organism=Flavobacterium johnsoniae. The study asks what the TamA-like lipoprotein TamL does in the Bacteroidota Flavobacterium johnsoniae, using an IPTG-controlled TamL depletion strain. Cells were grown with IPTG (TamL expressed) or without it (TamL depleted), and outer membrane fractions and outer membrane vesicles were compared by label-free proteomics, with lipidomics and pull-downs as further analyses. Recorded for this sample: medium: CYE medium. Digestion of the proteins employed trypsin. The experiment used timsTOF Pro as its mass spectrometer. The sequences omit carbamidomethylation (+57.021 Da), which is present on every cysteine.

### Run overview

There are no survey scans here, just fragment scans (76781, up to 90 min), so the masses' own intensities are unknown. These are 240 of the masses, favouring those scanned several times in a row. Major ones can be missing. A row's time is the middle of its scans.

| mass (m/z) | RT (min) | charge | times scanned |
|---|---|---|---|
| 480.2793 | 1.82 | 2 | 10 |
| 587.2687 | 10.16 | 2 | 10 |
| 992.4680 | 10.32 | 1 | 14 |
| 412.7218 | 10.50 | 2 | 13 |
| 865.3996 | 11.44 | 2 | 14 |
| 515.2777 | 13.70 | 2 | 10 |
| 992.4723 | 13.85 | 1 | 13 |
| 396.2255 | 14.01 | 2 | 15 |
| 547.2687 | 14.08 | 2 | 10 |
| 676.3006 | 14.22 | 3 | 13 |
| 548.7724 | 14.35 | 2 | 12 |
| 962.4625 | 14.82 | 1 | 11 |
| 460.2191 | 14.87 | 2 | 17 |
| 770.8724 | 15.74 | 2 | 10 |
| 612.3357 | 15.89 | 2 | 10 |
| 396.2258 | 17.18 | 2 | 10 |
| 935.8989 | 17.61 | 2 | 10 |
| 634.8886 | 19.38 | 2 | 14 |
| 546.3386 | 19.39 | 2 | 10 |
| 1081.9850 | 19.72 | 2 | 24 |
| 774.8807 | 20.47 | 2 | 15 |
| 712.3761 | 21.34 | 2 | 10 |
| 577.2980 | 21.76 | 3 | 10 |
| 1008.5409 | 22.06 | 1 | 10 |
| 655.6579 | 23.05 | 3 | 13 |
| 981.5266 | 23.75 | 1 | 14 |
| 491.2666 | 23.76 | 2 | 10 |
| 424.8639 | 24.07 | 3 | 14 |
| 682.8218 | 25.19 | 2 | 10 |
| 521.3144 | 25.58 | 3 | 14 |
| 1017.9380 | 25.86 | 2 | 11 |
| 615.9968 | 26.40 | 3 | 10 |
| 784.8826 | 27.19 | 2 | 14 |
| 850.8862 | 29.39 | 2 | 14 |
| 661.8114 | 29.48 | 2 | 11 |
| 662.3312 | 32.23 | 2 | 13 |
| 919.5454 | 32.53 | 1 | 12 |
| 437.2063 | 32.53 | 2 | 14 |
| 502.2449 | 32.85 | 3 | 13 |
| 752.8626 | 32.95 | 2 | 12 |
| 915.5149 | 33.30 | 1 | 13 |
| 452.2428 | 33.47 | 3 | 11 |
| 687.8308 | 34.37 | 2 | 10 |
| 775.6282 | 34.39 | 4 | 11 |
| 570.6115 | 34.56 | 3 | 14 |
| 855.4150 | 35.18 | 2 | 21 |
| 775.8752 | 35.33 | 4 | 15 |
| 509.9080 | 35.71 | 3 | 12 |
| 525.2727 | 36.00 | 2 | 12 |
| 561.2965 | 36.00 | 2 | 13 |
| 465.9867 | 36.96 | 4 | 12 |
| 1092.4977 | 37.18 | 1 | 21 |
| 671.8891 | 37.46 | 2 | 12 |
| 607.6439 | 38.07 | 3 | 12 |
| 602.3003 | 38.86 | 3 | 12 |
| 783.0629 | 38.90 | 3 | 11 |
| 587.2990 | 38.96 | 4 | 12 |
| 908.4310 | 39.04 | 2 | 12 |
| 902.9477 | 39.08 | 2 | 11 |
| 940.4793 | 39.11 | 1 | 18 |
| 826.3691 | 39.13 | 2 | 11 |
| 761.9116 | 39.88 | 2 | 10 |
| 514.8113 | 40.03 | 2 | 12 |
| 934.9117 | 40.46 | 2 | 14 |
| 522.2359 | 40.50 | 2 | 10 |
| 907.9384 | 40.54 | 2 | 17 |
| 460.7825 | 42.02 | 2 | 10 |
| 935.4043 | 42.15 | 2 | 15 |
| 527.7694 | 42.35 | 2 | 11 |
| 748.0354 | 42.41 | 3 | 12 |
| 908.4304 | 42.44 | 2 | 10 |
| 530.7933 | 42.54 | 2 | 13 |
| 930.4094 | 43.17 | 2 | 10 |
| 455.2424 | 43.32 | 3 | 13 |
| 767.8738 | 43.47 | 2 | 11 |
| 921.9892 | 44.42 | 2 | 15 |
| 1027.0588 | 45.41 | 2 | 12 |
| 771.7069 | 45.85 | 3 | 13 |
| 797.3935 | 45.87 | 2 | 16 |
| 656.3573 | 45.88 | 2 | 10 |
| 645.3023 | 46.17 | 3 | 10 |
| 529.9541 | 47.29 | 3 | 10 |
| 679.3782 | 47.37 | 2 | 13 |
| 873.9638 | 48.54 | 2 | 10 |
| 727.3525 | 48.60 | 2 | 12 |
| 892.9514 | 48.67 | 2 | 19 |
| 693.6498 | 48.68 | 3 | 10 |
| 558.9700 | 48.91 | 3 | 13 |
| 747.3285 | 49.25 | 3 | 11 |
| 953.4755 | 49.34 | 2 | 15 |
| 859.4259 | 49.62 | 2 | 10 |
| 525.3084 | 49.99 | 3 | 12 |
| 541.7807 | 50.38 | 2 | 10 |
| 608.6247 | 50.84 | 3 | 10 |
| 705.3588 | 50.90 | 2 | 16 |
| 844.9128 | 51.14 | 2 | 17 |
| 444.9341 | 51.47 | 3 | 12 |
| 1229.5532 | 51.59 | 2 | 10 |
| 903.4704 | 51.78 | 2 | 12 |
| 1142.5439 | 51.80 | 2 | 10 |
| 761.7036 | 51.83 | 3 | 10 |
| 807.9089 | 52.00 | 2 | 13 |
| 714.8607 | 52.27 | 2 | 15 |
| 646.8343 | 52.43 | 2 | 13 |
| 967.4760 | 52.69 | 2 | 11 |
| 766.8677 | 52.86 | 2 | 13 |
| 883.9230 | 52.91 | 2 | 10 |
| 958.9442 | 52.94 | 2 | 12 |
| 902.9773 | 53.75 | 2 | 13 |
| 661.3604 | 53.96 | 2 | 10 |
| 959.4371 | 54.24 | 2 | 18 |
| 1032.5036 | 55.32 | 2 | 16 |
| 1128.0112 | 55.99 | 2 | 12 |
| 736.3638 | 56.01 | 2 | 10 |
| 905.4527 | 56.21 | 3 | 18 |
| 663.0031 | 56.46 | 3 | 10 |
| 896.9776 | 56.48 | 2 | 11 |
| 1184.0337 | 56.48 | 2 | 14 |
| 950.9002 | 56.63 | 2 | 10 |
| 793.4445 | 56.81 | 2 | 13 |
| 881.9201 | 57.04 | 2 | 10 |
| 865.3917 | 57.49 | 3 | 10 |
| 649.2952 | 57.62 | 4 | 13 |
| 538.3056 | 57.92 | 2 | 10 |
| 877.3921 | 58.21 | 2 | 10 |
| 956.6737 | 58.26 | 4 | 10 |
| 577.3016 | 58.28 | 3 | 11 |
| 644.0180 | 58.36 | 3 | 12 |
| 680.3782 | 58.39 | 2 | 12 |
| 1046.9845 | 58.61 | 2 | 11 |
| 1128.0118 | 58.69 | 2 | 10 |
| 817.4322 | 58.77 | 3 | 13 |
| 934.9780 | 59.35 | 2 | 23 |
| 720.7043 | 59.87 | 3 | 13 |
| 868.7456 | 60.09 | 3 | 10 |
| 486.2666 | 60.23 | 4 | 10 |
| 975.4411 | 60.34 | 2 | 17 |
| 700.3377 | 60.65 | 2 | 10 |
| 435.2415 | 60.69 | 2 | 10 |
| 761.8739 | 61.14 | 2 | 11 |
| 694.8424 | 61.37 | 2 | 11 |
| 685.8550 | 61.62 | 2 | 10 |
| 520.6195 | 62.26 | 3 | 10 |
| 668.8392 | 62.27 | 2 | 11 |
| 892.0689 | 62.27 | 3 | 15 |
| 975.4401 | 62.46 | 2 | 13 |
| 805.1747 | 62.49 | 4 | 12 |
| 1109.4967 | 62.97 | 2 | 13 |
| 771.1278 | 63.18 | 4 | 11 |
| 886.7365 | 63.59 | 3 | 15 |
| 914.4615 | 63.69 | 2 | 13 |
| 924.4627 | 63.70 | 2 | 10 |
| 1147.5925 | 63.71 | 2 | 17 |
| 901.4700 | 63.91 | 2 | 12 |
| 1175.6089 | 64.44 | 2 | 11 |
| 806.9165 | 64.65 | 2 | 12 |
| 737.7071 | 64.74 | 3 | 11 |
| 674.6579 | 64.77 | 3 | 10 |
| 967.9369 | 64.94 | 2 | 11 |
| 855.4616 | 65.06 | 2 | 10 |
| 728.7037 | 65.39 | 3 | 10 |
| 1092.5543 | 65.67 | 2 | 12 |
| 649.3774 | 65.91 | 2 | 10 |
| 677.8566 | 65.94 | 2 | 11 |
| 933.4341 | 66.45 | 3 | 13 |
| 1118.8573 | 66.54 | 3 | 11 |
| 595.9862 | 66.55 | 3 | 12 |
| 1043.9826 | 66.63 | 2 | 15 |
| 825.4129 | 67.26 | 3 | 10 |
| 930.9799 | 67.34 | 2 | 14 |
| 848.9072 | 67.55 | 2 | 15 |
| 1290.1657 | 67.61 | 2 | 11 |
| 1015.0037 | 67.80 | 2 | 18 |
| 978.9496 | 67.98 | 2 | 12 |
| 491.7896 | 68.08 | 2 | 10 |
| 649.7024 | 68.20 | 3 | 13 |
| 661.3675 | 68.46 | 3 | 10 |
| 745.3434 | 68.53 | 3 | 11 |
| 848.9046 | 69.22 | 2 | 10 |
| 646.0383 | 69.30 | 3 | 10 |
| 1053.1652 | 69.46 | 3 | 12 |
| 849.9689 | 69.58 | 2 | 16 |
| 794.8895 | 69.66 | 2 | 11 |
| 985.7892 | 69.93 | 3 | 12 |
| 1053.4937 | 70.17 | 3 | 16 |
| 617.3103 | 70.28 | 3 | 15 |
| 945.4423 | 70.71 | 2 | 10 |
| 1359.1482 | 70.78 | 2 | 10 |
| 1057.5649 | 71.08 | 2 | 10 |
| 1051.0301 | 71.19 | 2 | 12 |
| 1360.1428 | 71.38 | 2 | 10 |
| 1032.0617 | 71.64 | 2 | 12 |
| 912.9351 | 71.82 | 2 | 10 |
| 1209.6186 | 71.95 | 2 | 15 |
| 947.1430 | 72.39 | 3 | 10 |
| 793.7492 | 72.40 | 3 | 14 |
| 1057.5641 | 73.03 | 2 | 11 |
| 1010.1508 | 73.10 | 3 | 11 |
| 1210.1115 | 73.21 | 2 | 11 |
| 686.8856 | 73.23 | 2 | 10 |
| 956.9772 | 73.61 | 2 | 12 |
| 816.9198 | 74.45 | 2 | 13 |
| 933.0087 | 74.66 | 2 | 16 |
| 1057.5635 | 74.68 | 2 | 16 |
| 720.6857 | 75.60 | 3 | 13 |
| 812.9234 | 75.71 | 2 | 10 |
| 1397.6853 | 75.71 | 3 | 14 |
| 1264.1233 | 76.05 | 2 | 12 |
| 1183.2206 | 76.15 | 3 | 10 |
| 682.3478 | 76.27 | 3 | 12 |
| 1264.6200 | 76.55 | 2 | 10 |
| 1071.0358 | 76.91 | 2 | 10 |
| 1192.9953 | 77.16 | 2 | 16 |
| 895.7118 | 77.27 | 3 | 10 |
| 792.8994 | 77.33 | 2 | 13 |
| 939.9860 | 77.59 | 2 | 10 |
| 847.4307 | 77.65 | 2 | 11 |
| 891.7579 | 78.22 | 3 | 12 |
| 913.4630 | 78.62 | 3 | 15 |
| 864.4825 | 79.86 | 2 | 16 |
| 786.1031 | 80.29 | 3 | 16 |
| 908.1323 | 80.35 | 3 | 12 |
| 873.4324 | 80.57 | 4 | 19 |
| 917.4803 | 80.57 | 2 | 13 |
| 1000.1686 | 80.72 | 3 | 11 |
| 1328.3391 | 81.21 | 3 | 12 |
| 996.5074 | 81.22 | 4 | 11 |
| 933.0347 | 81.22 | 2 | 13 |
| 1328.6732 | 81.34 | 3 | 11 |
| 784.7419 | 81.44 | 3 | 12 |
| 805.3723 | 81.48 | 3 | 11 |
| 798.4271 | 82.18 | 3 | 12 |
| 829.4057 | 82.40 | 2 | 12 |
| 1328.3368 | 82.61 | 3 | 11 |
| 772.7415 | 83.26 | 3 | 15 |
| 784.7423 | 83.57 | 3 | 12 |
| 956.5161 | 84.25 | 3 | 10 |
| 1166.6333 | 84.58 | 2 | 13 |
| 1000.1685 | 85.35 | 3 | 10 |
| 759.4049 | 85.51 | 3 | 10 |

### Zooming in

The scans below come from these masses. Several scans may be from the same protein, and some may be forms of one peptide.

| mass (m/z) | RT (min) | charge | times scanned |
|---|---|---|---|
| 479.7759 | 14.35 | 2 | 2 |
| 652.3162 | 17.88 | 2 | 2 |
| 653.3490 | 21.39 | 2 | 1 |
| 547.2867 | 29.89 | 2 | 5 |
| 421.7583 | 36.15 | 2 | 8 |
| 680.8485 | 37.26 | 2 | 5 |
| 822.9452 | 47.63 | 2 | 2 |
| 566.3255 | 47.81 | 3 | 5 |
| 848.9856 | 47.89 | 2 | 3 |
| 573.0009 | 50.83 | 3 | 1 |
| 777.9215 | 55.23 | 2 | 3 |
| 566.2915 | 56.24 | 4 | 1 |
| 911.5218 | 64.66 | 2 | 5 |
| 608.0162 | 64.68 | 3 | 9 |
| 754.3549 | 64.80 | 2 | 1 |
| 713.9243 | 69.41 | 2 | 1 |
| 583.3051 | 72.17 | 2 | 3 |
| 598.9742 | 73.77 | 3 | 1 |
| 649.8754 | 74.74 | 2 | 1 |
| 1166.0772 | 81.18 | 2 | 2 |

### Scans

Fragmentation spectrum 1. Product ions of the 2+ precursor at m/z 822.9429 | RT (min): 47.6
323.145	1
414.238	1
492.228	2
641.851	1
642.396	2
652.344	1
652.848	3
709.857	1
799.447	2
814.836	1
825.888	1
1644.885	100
Peak identities: 492.23 (y4); 652.34 (y12 2+); 709.86 (y13 2+ +D); 641.85 (b12 2+); 1644.89 (precursor)
Candidate sequences:
1. IIDATAGRLELEESK (confidence 0.90)

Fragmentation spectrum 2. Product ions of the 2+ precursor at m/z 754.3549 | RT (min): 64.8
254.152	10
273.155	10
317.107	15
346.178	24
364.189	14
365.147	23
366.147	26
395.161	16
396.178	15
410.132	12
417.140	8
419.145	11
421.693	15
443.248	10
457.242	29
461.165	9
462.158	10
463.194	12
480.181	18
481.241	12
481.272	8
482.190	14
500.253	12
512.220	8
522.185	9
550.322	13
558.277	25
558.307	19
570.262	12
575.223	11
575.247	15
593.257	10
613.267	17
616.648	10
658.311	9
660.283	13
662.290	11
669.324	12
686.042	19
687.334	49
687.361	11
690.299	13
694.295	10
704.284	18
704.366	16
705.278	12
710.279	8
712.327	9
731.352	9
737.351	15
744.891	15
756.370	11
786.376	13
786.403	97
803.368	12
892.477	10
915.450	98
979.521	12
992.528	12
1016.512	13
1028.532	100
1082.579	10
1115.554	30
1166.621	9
Peak identities: 457.24 (y3 +FYK); 687.33 (y5 +ET); 786.40 (y6 +V); 915.45 (y7 +E); 1028.53 (y8 +L); 1115.55 (y9 +S); 558.28 (y9 2+); 480.18 (b5); 593.26 (b6 +L); 669.32 (y5-H2O); 462.16 (b5-H2O); 575.25 (b6-H2O); 704.28 (b7-H2O); 803.37 (b8-H2O); 346.18 (internal YSL-H2O); 364.19 (internal YSL)
Candidate sequences:
1. GGDYSLEVETFYK (confidence 0.99)

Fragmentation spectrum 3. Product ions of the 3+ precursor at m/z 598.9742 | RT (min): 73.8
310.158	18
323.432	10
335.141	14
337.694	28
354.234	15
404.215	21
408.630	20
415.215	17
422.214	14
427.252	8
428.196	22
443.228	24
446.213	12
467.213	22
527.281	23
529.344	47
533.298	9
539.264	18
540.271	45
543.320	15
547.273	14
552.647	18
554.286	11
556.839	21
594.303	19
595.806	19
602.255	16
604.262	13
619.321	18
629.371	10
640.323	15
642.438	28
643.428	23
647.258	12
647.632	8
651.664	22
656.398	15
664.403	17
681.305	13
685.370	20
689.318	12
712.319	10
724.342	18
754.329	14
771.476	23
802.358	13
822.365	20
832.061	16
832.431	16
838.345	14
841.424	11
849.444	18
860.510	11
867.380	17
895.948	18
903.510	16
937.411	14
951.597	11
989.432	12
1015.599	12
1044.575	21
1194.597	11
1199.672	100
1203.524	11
Peak identities: 529.34 (y4); 642.44 (y5 +L); 771.48 (y6 +E); 1044.58 (y9 +DAS); 937.41 (b9)
Candidate sequences:
1. YAVTNMADASELILQR (confidence 0.90)

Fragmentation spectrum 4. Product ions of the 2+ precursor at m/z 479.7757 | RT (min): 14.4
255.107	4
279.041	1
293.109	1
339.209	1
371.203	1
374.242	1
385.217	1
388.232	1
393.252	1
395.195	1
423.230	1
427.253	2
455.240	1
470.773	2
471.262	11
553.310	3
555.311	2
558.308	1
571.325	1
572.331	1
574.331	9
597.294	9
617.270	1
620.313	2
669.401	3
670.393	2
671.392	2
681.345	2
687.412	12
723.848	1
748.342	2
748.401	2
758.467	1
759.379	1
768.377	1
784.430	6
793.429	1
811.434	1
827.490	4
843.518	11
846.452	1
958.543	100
Peak identities: 388.23 (y3 +VNR); 574.33 (y5 +VS); 687.41 (y6 +L); 843.52 (y7 +R); 385.22 (b3 +DRL); 571.33 (b5 +VS); 670.39 (b6 +V); 784.43 (b7 +N); 371.20 (y3-NH3); 669.40 (y6-H2O); 255.11 (b2-NH3); 553.31 (b5-H2O); 470.77 (precursor-H2O 2+); 471.26 (precursor-NH3 2+); 958.54 (precursor)
Candidate sequences:
1. DRLVSVNR (confidence 0.99)

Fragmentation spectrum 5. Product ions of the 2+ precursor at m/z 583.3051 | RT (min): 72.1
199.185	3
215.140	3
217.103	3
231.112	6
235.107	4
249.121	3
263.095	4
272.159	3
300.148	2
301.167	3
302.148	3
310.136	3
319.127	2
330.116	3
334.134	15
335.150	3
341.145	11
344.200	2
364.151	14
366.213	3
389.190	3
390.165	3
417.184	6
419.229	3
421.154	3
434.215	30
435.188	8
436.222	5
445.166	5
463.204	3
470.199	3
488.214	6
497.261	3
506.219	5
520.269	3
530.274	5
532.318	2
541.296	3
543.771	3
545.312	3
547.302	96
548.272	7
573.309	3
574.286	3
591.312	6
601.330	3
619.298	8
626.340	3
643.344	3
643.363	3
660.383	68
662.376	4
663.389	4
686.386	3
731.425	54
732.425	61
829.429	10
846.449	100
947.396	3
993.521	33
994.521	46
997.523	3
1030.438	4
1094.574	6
Peak identities: 434.22 (y3 +QMR); 547.30 (y4 +L); 660.38 (y5 +L); 731.43 (y6 +A); 366.21 (y6 2+); 846.45 (y7 +D); 993.52 (y8 +F); 497.26 (y8 2+); 1094.57 (y9 +T); 435.19 (b4); 506.22 (b5 +A); 619.30 (b6 +L); 530.27 (y4-NH3); 643.36 (y5-NH3); 829.43 (y7-NH3); 302.15 (b3-H2O); 417.18 (b4-H2O); 488.21 (b5-H2O); 591.31 (a6); 231.11 (internal TF-H2O); 249.12 (internal TF); 364.15 (internal TFD)
Candidate sequences:
1. ATFDALLQMR (confidence 0.99)

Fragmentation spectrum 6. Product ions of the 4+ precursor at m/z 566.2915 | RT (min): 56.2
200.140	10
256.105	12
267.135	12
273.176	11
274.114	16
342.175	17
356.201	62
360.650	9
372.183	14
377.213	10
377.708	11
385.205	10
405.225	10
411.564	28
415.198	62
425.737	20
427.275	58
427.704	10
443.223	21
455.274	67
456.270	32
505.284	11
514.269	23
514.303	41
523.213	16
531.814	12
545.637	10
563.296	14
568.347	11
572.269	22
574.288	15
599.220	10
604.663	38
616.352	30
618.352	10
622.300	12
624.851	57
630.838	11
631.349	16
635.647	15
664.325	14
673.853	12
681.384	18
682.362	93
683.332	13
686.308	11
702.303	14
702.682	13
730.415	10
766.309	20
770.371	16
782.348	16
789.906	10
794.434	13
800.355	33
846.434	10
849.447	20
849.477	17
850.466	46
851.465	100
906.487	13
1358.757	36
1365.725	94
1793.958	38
Peak identities: 616.35 (y5); 377.21 (y6 2+ +H); 850.47 (y7 +P); 425.74 (y7 2+); 531.81 (y9 2+ +LV); 624.85 (y10 2+ +W); 682.36 (y11 2+ +D); 342.18 (b3 +NNL); 443.22 (b4 +T); 800.36 (b7 +NQD); 673.85 (y11-NH3 2+); 782.35 (b7-H2O); 415.20 (internal DWL); 514.27 (internal VDWL)
Candidate sequences:
1. NNLTNQDVDWLVPHQANKR (confidence 0.99)

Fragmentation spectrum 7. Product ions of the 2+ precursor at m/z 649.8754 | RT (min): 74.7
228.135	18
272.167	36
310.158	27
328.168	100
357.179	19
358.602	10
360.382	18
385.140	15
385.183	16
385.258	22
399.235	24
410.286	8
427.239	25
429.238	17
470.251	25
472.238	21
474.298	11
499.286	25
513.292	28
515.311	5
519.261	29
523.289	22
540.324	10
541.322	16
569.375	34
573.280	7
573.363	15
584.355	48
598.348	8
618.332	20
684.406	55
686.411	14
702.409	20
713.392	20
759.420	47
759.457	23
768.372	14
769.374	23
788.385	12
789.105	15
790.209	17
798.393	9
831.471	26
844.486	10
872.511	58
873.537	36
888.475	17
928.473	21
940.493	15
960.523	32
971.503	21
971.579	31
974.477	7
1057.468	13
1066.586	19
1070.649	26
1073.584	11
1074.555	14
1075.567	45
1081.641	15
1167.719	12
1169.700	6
Peak identities: 474.30 (y4); 573.36 (y5 +V); 702.41 (y6 +E); 759.42 (y7 +G); 872.51 (y8 +L); 971.58 (y9 +V); 1070.65 (y10 +V); 1167.72 (y11 +P); 584.36 (y11 2+); 328.17 (b3 +MPV); 427.24 (b4 +V); 540.32 (b5 +L); 940.49 (b9); 310.16 (b3-H2O)
Candidate sequences:
1. MPVVLGEVDVLK (confidence 0.99)
Probably co-isolated: ILNEFDAIIPR (2+), giving 385.26 (y3); 569.38 (y5); 684.41 (y6); 831.47 (y7); 960.52 (y8)

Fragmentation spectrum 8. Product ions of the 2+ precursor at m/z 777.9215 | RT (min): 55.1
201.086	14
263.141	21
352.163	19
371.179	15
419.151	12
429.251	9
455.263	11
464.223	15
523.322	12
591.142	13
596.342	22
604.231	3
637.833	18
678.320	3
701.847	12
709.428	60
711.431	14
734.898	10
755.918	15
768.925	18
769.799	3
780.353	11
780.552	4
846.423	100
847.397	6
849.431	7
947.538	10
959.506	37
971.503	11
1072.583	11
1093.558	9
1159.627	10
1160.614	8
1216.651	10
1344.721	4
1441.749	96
Peak identities: 678.32 (y6); 846.42 (y8 +PA); 959.51 (y9 +I); 1072.58 (y10 +L); 1159.63 (y11 +S); 1216.65 (y12 +G); 1344.72 (y14 +AG); 1441.75 (y15 +P); 596.34 (b7); 709.43 (b8 +I); 768.93 (precursor-H2O 2+)
Candidate sequences:
1. IPAGGSLIPASEDTVK (confidence 0.99)

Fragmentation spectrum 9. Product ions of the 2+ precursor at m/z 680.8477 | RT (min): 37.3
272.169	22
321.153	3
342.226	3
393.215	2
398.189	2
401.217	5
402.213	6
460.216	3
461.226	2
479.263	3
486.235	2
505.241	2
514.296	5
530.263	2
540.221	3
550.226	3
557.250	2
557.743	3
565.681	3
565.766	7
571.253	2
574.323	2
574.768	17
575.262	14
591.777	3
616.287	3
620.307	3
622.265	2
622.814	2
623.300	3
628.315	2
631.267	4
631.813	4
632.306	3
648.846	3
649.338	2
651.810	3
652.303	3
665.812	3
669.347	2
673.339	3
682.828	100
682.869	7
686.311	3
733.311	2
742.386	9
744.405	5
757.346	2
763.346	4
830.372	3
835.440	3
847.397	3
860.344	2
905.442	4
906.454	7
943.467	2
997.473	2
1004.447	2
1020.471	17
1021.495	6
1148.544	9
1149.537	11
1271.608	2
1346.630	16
Peak identities: 272.17 (y2 +PR); 401.22 (y3 +E); 514.30 (y4 +L); 742.39 (y6 +NN); 905.44 (y7 +Y); 1020.47 (y8 +D); 1148.54 (y9 +Q); 574.77 (y9 2+); 847.40 (b7); 565.77 (y9-H2O 2+); 830.37 (b7-NH3); 943.47 (b8-NH3); 505.24 (internal YNNL)
Candidate sequences:
1. VIQDYNNLEPR (confidence 0.99)

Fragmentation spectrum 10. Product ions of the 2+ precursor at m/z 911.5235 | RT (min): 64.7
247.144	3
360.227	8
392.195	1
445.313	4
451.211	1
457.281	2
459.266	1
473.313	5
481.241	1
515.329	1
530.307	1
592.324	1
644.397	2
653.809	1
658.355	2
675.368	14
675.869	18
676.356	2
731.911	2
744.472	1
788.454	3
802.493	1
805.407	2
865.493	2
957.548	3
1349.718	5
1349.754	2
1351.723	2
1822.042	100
Peak identities: 459.27 (y5); 530.31 (y6 +A); 957.55 (y11); 1349.72 (y15); 675.37 (y15 2+); 731.91 (y16 2+ +I); 788.45 (y17 2+ +L); 247.14 (b2 +VF); 360.23 (b3 +L); 473.31 (b4 +I); 865.49 (b8); 1822.04 (precursor); 675.87 (y15 2+ 13C)
Candidate sequences:
1. VFLIPASHGTGVIAGGAVR (confidence 0.90)

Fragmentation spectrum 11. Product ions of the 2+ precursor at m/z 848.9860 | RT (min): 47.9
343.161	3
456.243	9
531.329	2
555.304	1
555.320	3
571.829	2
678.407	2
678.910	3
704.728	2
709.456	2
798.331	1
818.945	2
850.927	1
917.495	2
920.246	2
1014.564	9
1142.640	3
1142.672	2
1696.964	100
Peak identities: 531.33 (y4); 917.50 (y8); 1014.56 (y9 +P); 1142.64 (y10 +K); 571.83 (y10 2+); 343.16 (b3 +NVE); 456.24 (b4 +L); 555.32 (b5 +V); 1696.96 (precursor)
Candidate sequences:
1. NVELVKPSGLELKDR (confidence 0.90)

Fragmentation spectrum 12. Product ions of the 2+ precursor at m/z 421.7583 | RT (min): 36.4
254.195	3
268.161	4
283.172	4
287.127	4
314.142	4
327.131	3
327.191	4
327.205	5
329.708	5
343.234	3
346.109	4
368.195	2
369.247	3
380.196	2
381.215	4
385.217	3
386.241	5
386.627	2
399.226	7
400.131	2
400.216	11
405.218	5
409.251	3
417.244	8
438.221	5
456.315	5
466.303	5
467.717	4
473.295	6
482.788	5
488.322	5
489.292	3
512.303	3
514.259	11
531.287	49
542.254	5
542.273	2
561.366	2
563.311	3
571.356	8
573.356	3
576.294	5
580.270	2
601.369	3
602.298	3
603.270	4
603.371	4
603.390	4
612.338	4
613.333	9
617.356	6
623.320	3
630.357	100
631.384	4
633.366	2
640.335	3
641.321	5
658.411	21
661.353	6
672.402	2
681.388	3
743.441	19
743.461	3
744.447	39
Peak identities: 417.24 (y3 +IER); 531.29 (y4 +N); 630.36 (y5 +V); 743.44 (y6 +L); 400.22 (y3-NH3); 514.26 (y4-NH3); 612.34 (y5-H2O); 613.33 (y5-NH3); 409.25 (b4-NH3); 327.21 (internal LVN)
Candidate sequences:
1. VLVNIER (confidence 0.95)

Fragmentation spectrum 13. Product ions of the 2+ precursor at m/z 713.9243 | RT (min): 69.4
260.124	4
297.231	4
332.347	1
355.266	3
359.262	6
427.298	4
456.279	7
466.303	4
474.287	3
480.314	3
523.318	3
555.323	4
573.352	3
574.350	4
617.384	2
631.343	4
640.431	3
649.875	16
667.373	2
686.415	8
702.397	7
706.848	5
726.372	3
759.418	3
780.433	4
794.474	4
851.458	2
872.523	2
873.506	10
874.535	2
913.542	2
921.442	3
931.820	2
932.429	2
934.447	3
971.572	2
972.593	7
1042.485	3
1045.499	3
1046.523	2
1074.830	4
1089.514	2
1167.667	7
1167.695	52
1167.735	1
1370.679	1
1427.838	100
Against scan 7, the neutral mass is about 128.10 Da heavier. Recurring here: that scan's y4, y5, y6, y7, y8, y9 and y11.
Peak identities: 359.26 (y3 +VLK); 474.29 (y4 +D); 573.35 (y5 +V); 702.40 (y6 +E); 759.42 (y7 +G); 872.52 (y8 +L); 971.57 (y9 +V); 1167.70 (y11 +PV); 649.88 (y12 2+ +M); 555.32 (b5); 1167.67 (b11); 456.28 (y4-H2O)
Candidate sequences:
1. KMPVVLGEVDVLK (confidence 0.99)

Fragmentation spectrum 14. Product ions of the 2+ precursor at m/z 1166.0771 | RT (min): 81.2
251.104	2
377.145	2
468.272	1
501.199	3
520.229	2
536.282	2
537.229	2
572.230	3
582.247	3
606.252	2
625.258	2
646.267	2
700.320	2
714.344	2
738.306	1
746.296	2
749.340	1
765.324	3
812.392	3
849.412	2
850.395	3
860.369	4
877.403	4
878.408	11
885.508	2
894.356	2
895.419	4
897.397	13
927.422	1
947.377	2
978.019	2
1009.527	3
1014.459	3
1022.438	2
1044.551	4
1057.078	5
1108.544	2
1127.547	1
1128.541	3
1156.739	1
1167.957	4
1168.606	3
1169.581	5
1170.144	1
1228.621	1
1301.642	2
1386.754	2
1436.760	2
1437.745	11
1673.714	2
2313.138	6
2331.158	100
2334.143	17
Peak identities: 536.28 (y4); 812.39 (y6 +FE); 927.42 (y7 +D); 1014.46 (y8 +S); 1127.55 (y9 +L); 1436.76 (y12 +PLV); 537.23 (b5); 895.42 (b9); 606.25 (b6-H2O); 877.40 (b9-H2O); 2331.16 (precursor)
Candidate sequences:
1. YGNTTSGTLPLVLSDFENQFK (confidence 0.90)

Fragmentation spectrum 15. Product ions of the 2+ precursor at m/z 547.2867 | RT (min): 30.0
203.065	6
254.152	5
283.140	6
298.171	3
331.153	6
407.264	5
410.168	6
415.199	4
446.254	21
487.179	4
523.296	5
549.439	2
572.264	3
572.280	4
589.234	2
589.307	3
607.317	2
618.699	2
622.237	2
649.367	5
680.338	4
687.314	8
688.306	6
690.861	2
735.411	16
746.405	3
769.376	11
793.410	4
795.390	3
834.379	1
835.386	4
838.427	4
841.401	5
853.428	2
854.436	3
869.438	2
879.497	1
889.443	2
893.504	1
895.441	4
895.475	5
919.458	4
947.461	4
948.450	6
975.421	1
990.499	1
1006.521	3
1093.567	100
Peak identities: 407.26 (y3 +FLK); 735.41 (y6 +GRD); 446.25 (y8 2+ +GV); 1006.52 (y9 +D); 203.07 (b2 +SD); 572.28 (b6); 687.31 (b7 +D); 834.38 (b8 +F); 947.46 (b9 +L); 919.46 (a9); 1093.57 (precursor)
Candidate sequences:
1. SDGVGRDFLK (confidence 0.99)

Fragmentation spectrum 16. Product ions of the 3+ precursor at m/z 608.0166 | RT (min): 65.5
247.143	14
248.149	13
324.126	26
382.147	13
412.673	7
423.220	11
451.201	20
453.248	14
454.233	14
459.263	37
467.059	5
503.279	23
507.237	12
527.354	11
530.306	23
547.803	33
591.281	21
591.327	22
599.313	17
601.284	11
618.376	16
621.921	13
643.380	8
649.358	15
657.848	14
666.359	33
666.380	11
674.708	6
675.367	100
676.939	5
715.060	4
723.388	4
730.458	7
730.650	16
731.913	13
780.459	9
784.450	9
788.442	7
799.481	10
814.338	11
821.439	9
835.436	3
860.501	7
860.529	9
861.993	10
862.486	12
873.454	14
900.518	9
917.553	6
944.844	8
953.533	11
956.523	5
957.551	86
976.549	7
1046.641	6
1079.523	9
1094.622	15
The same neutral mass as scan 10, in a different charge state. The peaks in common include scan 10's b2, y5, y6, y11, y15 2+, y16 2+ and y17 2+.
Peak identities: 459.26 (y5); 530.31 (y6 +A); 643.38 (y7 +I); 799.48 (y9 +GV); 900.52 (y10 +T); 957.55 (y11 +G); 1094.62 (y12 +H); 547.80 (y12 2+); 591.33 (y13 2+ +S); 675.37 (y15 2+ +PA); 731.91 (y16 2+ +I); 788.44 (y17 2+ +L); 861.99 (y18 2+ +F); 247.14 (b2 +VF); 666.36 (y15-H2O 2+); 723.39 (y16-NH3 2+); 503.28 (b10-H2O 2+)
Candidate sequences:
1. VFLIPASHGTGVIAGGAVR (confidence 0.99)

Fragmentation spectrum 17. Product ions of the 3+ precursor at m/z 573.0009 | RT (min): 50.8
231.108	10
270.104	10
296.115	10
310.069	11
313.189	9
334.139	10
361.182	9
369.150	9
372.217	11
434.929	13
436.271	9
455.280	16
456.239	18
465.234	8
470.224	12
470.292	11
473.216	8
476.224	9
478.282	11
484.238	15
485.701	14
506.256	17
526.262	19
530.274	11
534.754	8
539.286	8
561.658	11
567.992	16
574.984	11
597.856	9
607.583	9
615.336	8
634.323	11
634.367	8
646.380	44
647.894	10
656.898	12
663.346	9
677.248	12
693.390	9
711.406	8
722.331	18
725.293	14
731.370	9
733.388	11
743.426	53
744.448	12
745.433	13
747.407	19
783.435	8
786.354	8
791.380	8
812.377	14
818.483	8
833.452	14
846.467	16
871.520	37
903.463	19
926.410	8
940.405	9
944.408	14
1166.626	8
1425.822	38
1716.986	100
Peak identities: 646.38 (y6); 743.43 (y7 +P); 372.22 (y7 2+); 871.52 (y8 +K); 1425.82 (y13); 634.32 (b5); 747.41 (b6 +L); 846.47 (b7 +V); 597.86 (y11-H2O 2+); 1716.99 (precursor); 470.29 (internal ELVK); 484.24 (internal PSGLE)
Candidate sequences:
1. YKNVELVKPSGLELK (confidence 0.90)

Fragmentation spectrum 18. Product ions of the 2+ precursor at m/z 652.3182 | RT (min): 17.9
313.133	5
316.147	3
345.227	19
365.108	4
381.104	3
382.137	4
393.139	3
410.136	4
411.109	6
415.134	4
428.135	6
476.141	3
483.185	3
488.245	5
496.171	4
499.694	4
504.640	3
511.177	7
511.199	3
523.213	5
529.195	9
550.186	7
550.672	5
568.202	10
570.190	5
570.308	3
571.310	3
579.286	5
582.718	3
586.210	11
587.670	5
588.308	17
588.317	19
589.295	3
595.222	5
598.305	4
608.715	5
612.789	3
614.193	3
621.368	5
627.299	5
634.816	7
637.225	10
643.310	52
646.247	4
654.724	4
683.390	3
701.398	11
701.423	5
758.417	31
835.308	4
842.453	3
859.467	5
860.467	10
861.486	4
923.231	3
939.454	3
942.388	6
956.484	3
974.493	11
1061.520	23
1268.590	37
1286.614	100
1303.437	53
Peak identities: 345.23 (y3 +AVR); 588.31 (y5 +NE); 701.40 (y6 +I); 758.42 (y7 +G); 859.47 (y8 +T); 974.49 (y9 +D); 1061.52 (y10 +S); 570.31 (y5-H2O); 683.39 (y6-H2O); 842.45 (y8-NH3); 956.48 (y9-H2O); 579.29 (y11-H2O 2+); 428.14 (b4-NH3); 529.20 (b5-NH3); 586.21 (b6-NH3); 942.39 (b9-NH3); 643.31 (precursor-H2O 2+)
Candidate sequences:
1. QNSDTGINEAVR (confidence 0.99)

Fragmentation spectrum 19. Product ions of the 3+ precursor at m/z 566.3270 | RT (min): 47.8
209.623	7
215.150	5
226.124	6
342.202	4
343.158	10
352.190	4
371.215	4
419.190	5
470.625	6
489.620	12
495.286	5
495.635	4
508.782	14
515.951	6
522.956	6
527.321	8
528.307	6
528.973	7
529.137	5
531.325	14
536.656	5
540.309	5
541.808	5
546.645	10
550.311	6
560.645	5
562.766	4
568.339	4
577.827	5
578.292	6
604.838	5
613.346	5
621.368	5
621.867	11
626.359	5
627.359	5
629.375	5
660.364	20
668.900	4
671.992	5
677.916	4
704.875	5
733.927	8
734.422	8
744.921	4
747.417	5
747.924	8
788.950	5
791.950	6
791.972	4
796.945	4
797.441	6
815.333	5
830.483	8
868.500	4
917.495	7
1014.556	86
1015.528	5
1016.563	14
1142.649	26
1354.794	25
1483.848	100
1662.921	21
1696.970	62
The same neutral mass as scan 11, at another charge and at about the same time. The peaks in common include that scan's b3, y4, y8, y9 and y10.
Peak identities: 209.62 (y3 2+ +KDR); 531.33 (y4 +L); 660.36 (y5 +E); 830.48 (y7 +GL); 917.50 (y8 +S); 1014.56 (y9 +P); 1142.65 (y10 +K); 621.37 (y11 2+ +V); 1354.79 (y12 +L); 677.92 (y12 2+); 1483.85 (y13 +E); 495.29 (y13 3+); 791.97 (y14 2+ +V); 528.31 (y14 3+); 343.16 (b3 +NVE); 342.20 (b6 2+ +LVK); 668.90 (y12-H2O 2+); 733.93 (y13-NH3 2+); 560.65 (precursor-NH3 3+); 734.42 (y13-NH3 2+ 13C)
Candidate sequences:
1. NVELVKPSGLELKDR (confidence 0.99)

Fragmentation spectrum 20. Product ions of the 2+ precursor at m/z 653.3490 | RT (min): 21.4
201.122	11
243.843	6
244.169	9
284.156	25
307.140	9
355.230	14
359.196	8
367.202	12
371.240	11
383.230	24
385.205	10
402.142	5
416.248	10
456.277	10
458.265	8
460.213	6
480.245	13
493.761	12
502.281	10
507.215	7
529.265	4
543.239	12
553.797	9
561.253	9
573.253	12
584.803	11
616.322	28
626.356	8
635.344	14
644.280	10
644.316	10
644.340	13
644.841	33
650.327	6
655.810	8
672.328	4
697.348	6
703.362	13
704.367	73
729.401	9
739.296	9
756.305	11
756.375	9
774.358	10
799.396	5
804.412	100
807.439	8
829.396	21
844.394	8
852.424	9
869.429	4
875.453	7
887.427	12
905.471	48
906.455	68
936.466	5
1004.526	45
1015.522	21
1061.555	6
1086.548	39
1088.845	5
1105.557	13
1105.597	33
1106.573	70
Peak identities: 244.17 (y2 +PK); 416.25 (y4 +TA); 616.32 (y6 +AE); 703.36 (y7 +S); 804.41 (y8 +T); 905.47 (y9 +T); 1004.53 (y10 +V); 1105.56 (y11 +T); 201.12 (b2 +TV); 502.28 (b5 +TVT); 493.76 (y10-H2O 2+); 284.16 (b3-H2O); 383.23 (b4-H2O); 644.34 (precursor-H2O 2+); 644.84 (precursor-NH3 2+)
Candidate sequences:
1. TVTVTTSAETAPK (confidence 0.99)

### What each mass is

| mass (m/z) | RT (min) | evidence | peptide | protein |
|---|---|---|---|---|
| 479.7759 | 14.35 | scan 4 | DRLVSVNR | rpsE |
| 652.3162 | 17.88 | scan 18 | QNSDTGINEAVR | isocitrate dehydrogenase (NADP(+)) (A5FHV3) |
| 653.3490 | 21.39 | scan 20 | TVTVTTSAETAPK | DUF1573 domain-containing protein (A0A1M5JI38) |
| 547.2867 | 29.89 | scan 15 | SDGVGRDFLK | fabH |
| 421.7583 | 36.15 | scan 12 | VLVNIER | fabH |
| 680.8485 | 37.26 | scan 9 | VIQDYNNLEPR | isocitrate dehydrogenase (NADP(+)) (A5FHV3) |
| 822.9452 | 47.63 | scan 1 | IIDATAGRLELEESK | fabH |
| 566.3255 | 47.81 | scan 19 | NVELVKPSGLELKDR | rpsE |
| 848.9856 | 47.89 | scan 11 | NVELVKPSGLELKDR | rpsE |
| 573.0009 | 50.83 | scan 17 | YKNVELVKPSGLELK | rpsE |
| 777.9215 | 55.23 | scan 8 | IPAGGSLIPASEDTVK | fabH |
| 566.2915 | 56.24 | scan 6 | NNLTNQDVDWLVPHQANKR | fabH |
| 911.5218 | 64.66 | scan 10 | VFLIPASHGTGVIAGGAVR | rpsE |
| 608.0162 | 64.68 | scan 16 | VFLIPASHGTGVIAGGAVR | rpsE |
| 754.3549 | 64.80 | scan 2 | GGDYSLEVETFYK | isocitrate dehydrogenase (NADP(+)) (A5FHV3) |
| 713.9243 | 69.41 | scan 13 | KMPVVLGEVDVLK | isocitrate dehydrogenase (NADP(+)) (A5FHV3) |
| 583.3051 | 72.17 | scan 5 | ATFDALLQMR | rpsE |
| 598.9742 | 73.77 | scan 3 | YAVTNMADASELILQR | fabH |
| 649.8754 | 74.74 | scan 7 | MPVVLGEVDVLK | isocitrate dehydrogenase (NADP(+)) (A5FHV3) |
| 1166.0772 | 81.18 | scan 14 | YGNTTSGTLPLVLSDFENQFK | fabH |

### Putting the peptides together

- Scans 1, 3, 6, 8, 12, 14 and 15: 7 peptides of Beta-ketoacyl-[acyl-carrier-protein] synthase III (fabH, A0A1M5TIL7). These scans cover residues 186-211 and 227-304 of its 332 residues.
- Scans 2, 7, 9, 13 and 18: 5 peptides of isocitrate dehydrogenase (NADP(+)) (Fjoh_2180, A5FHV3). These scans cover residues 137-149, 497-507, 571-583 and 766-777 of its 793 residues.
- Scans 4, 5, 10, 11, 16, 17 and 19: 5 peptides of Small ribosomal subunit protein uS5 (rpsE, A0A1J7BX65). These scans cover residues 4-26, 100-118 and 145-154 of its 173 residues.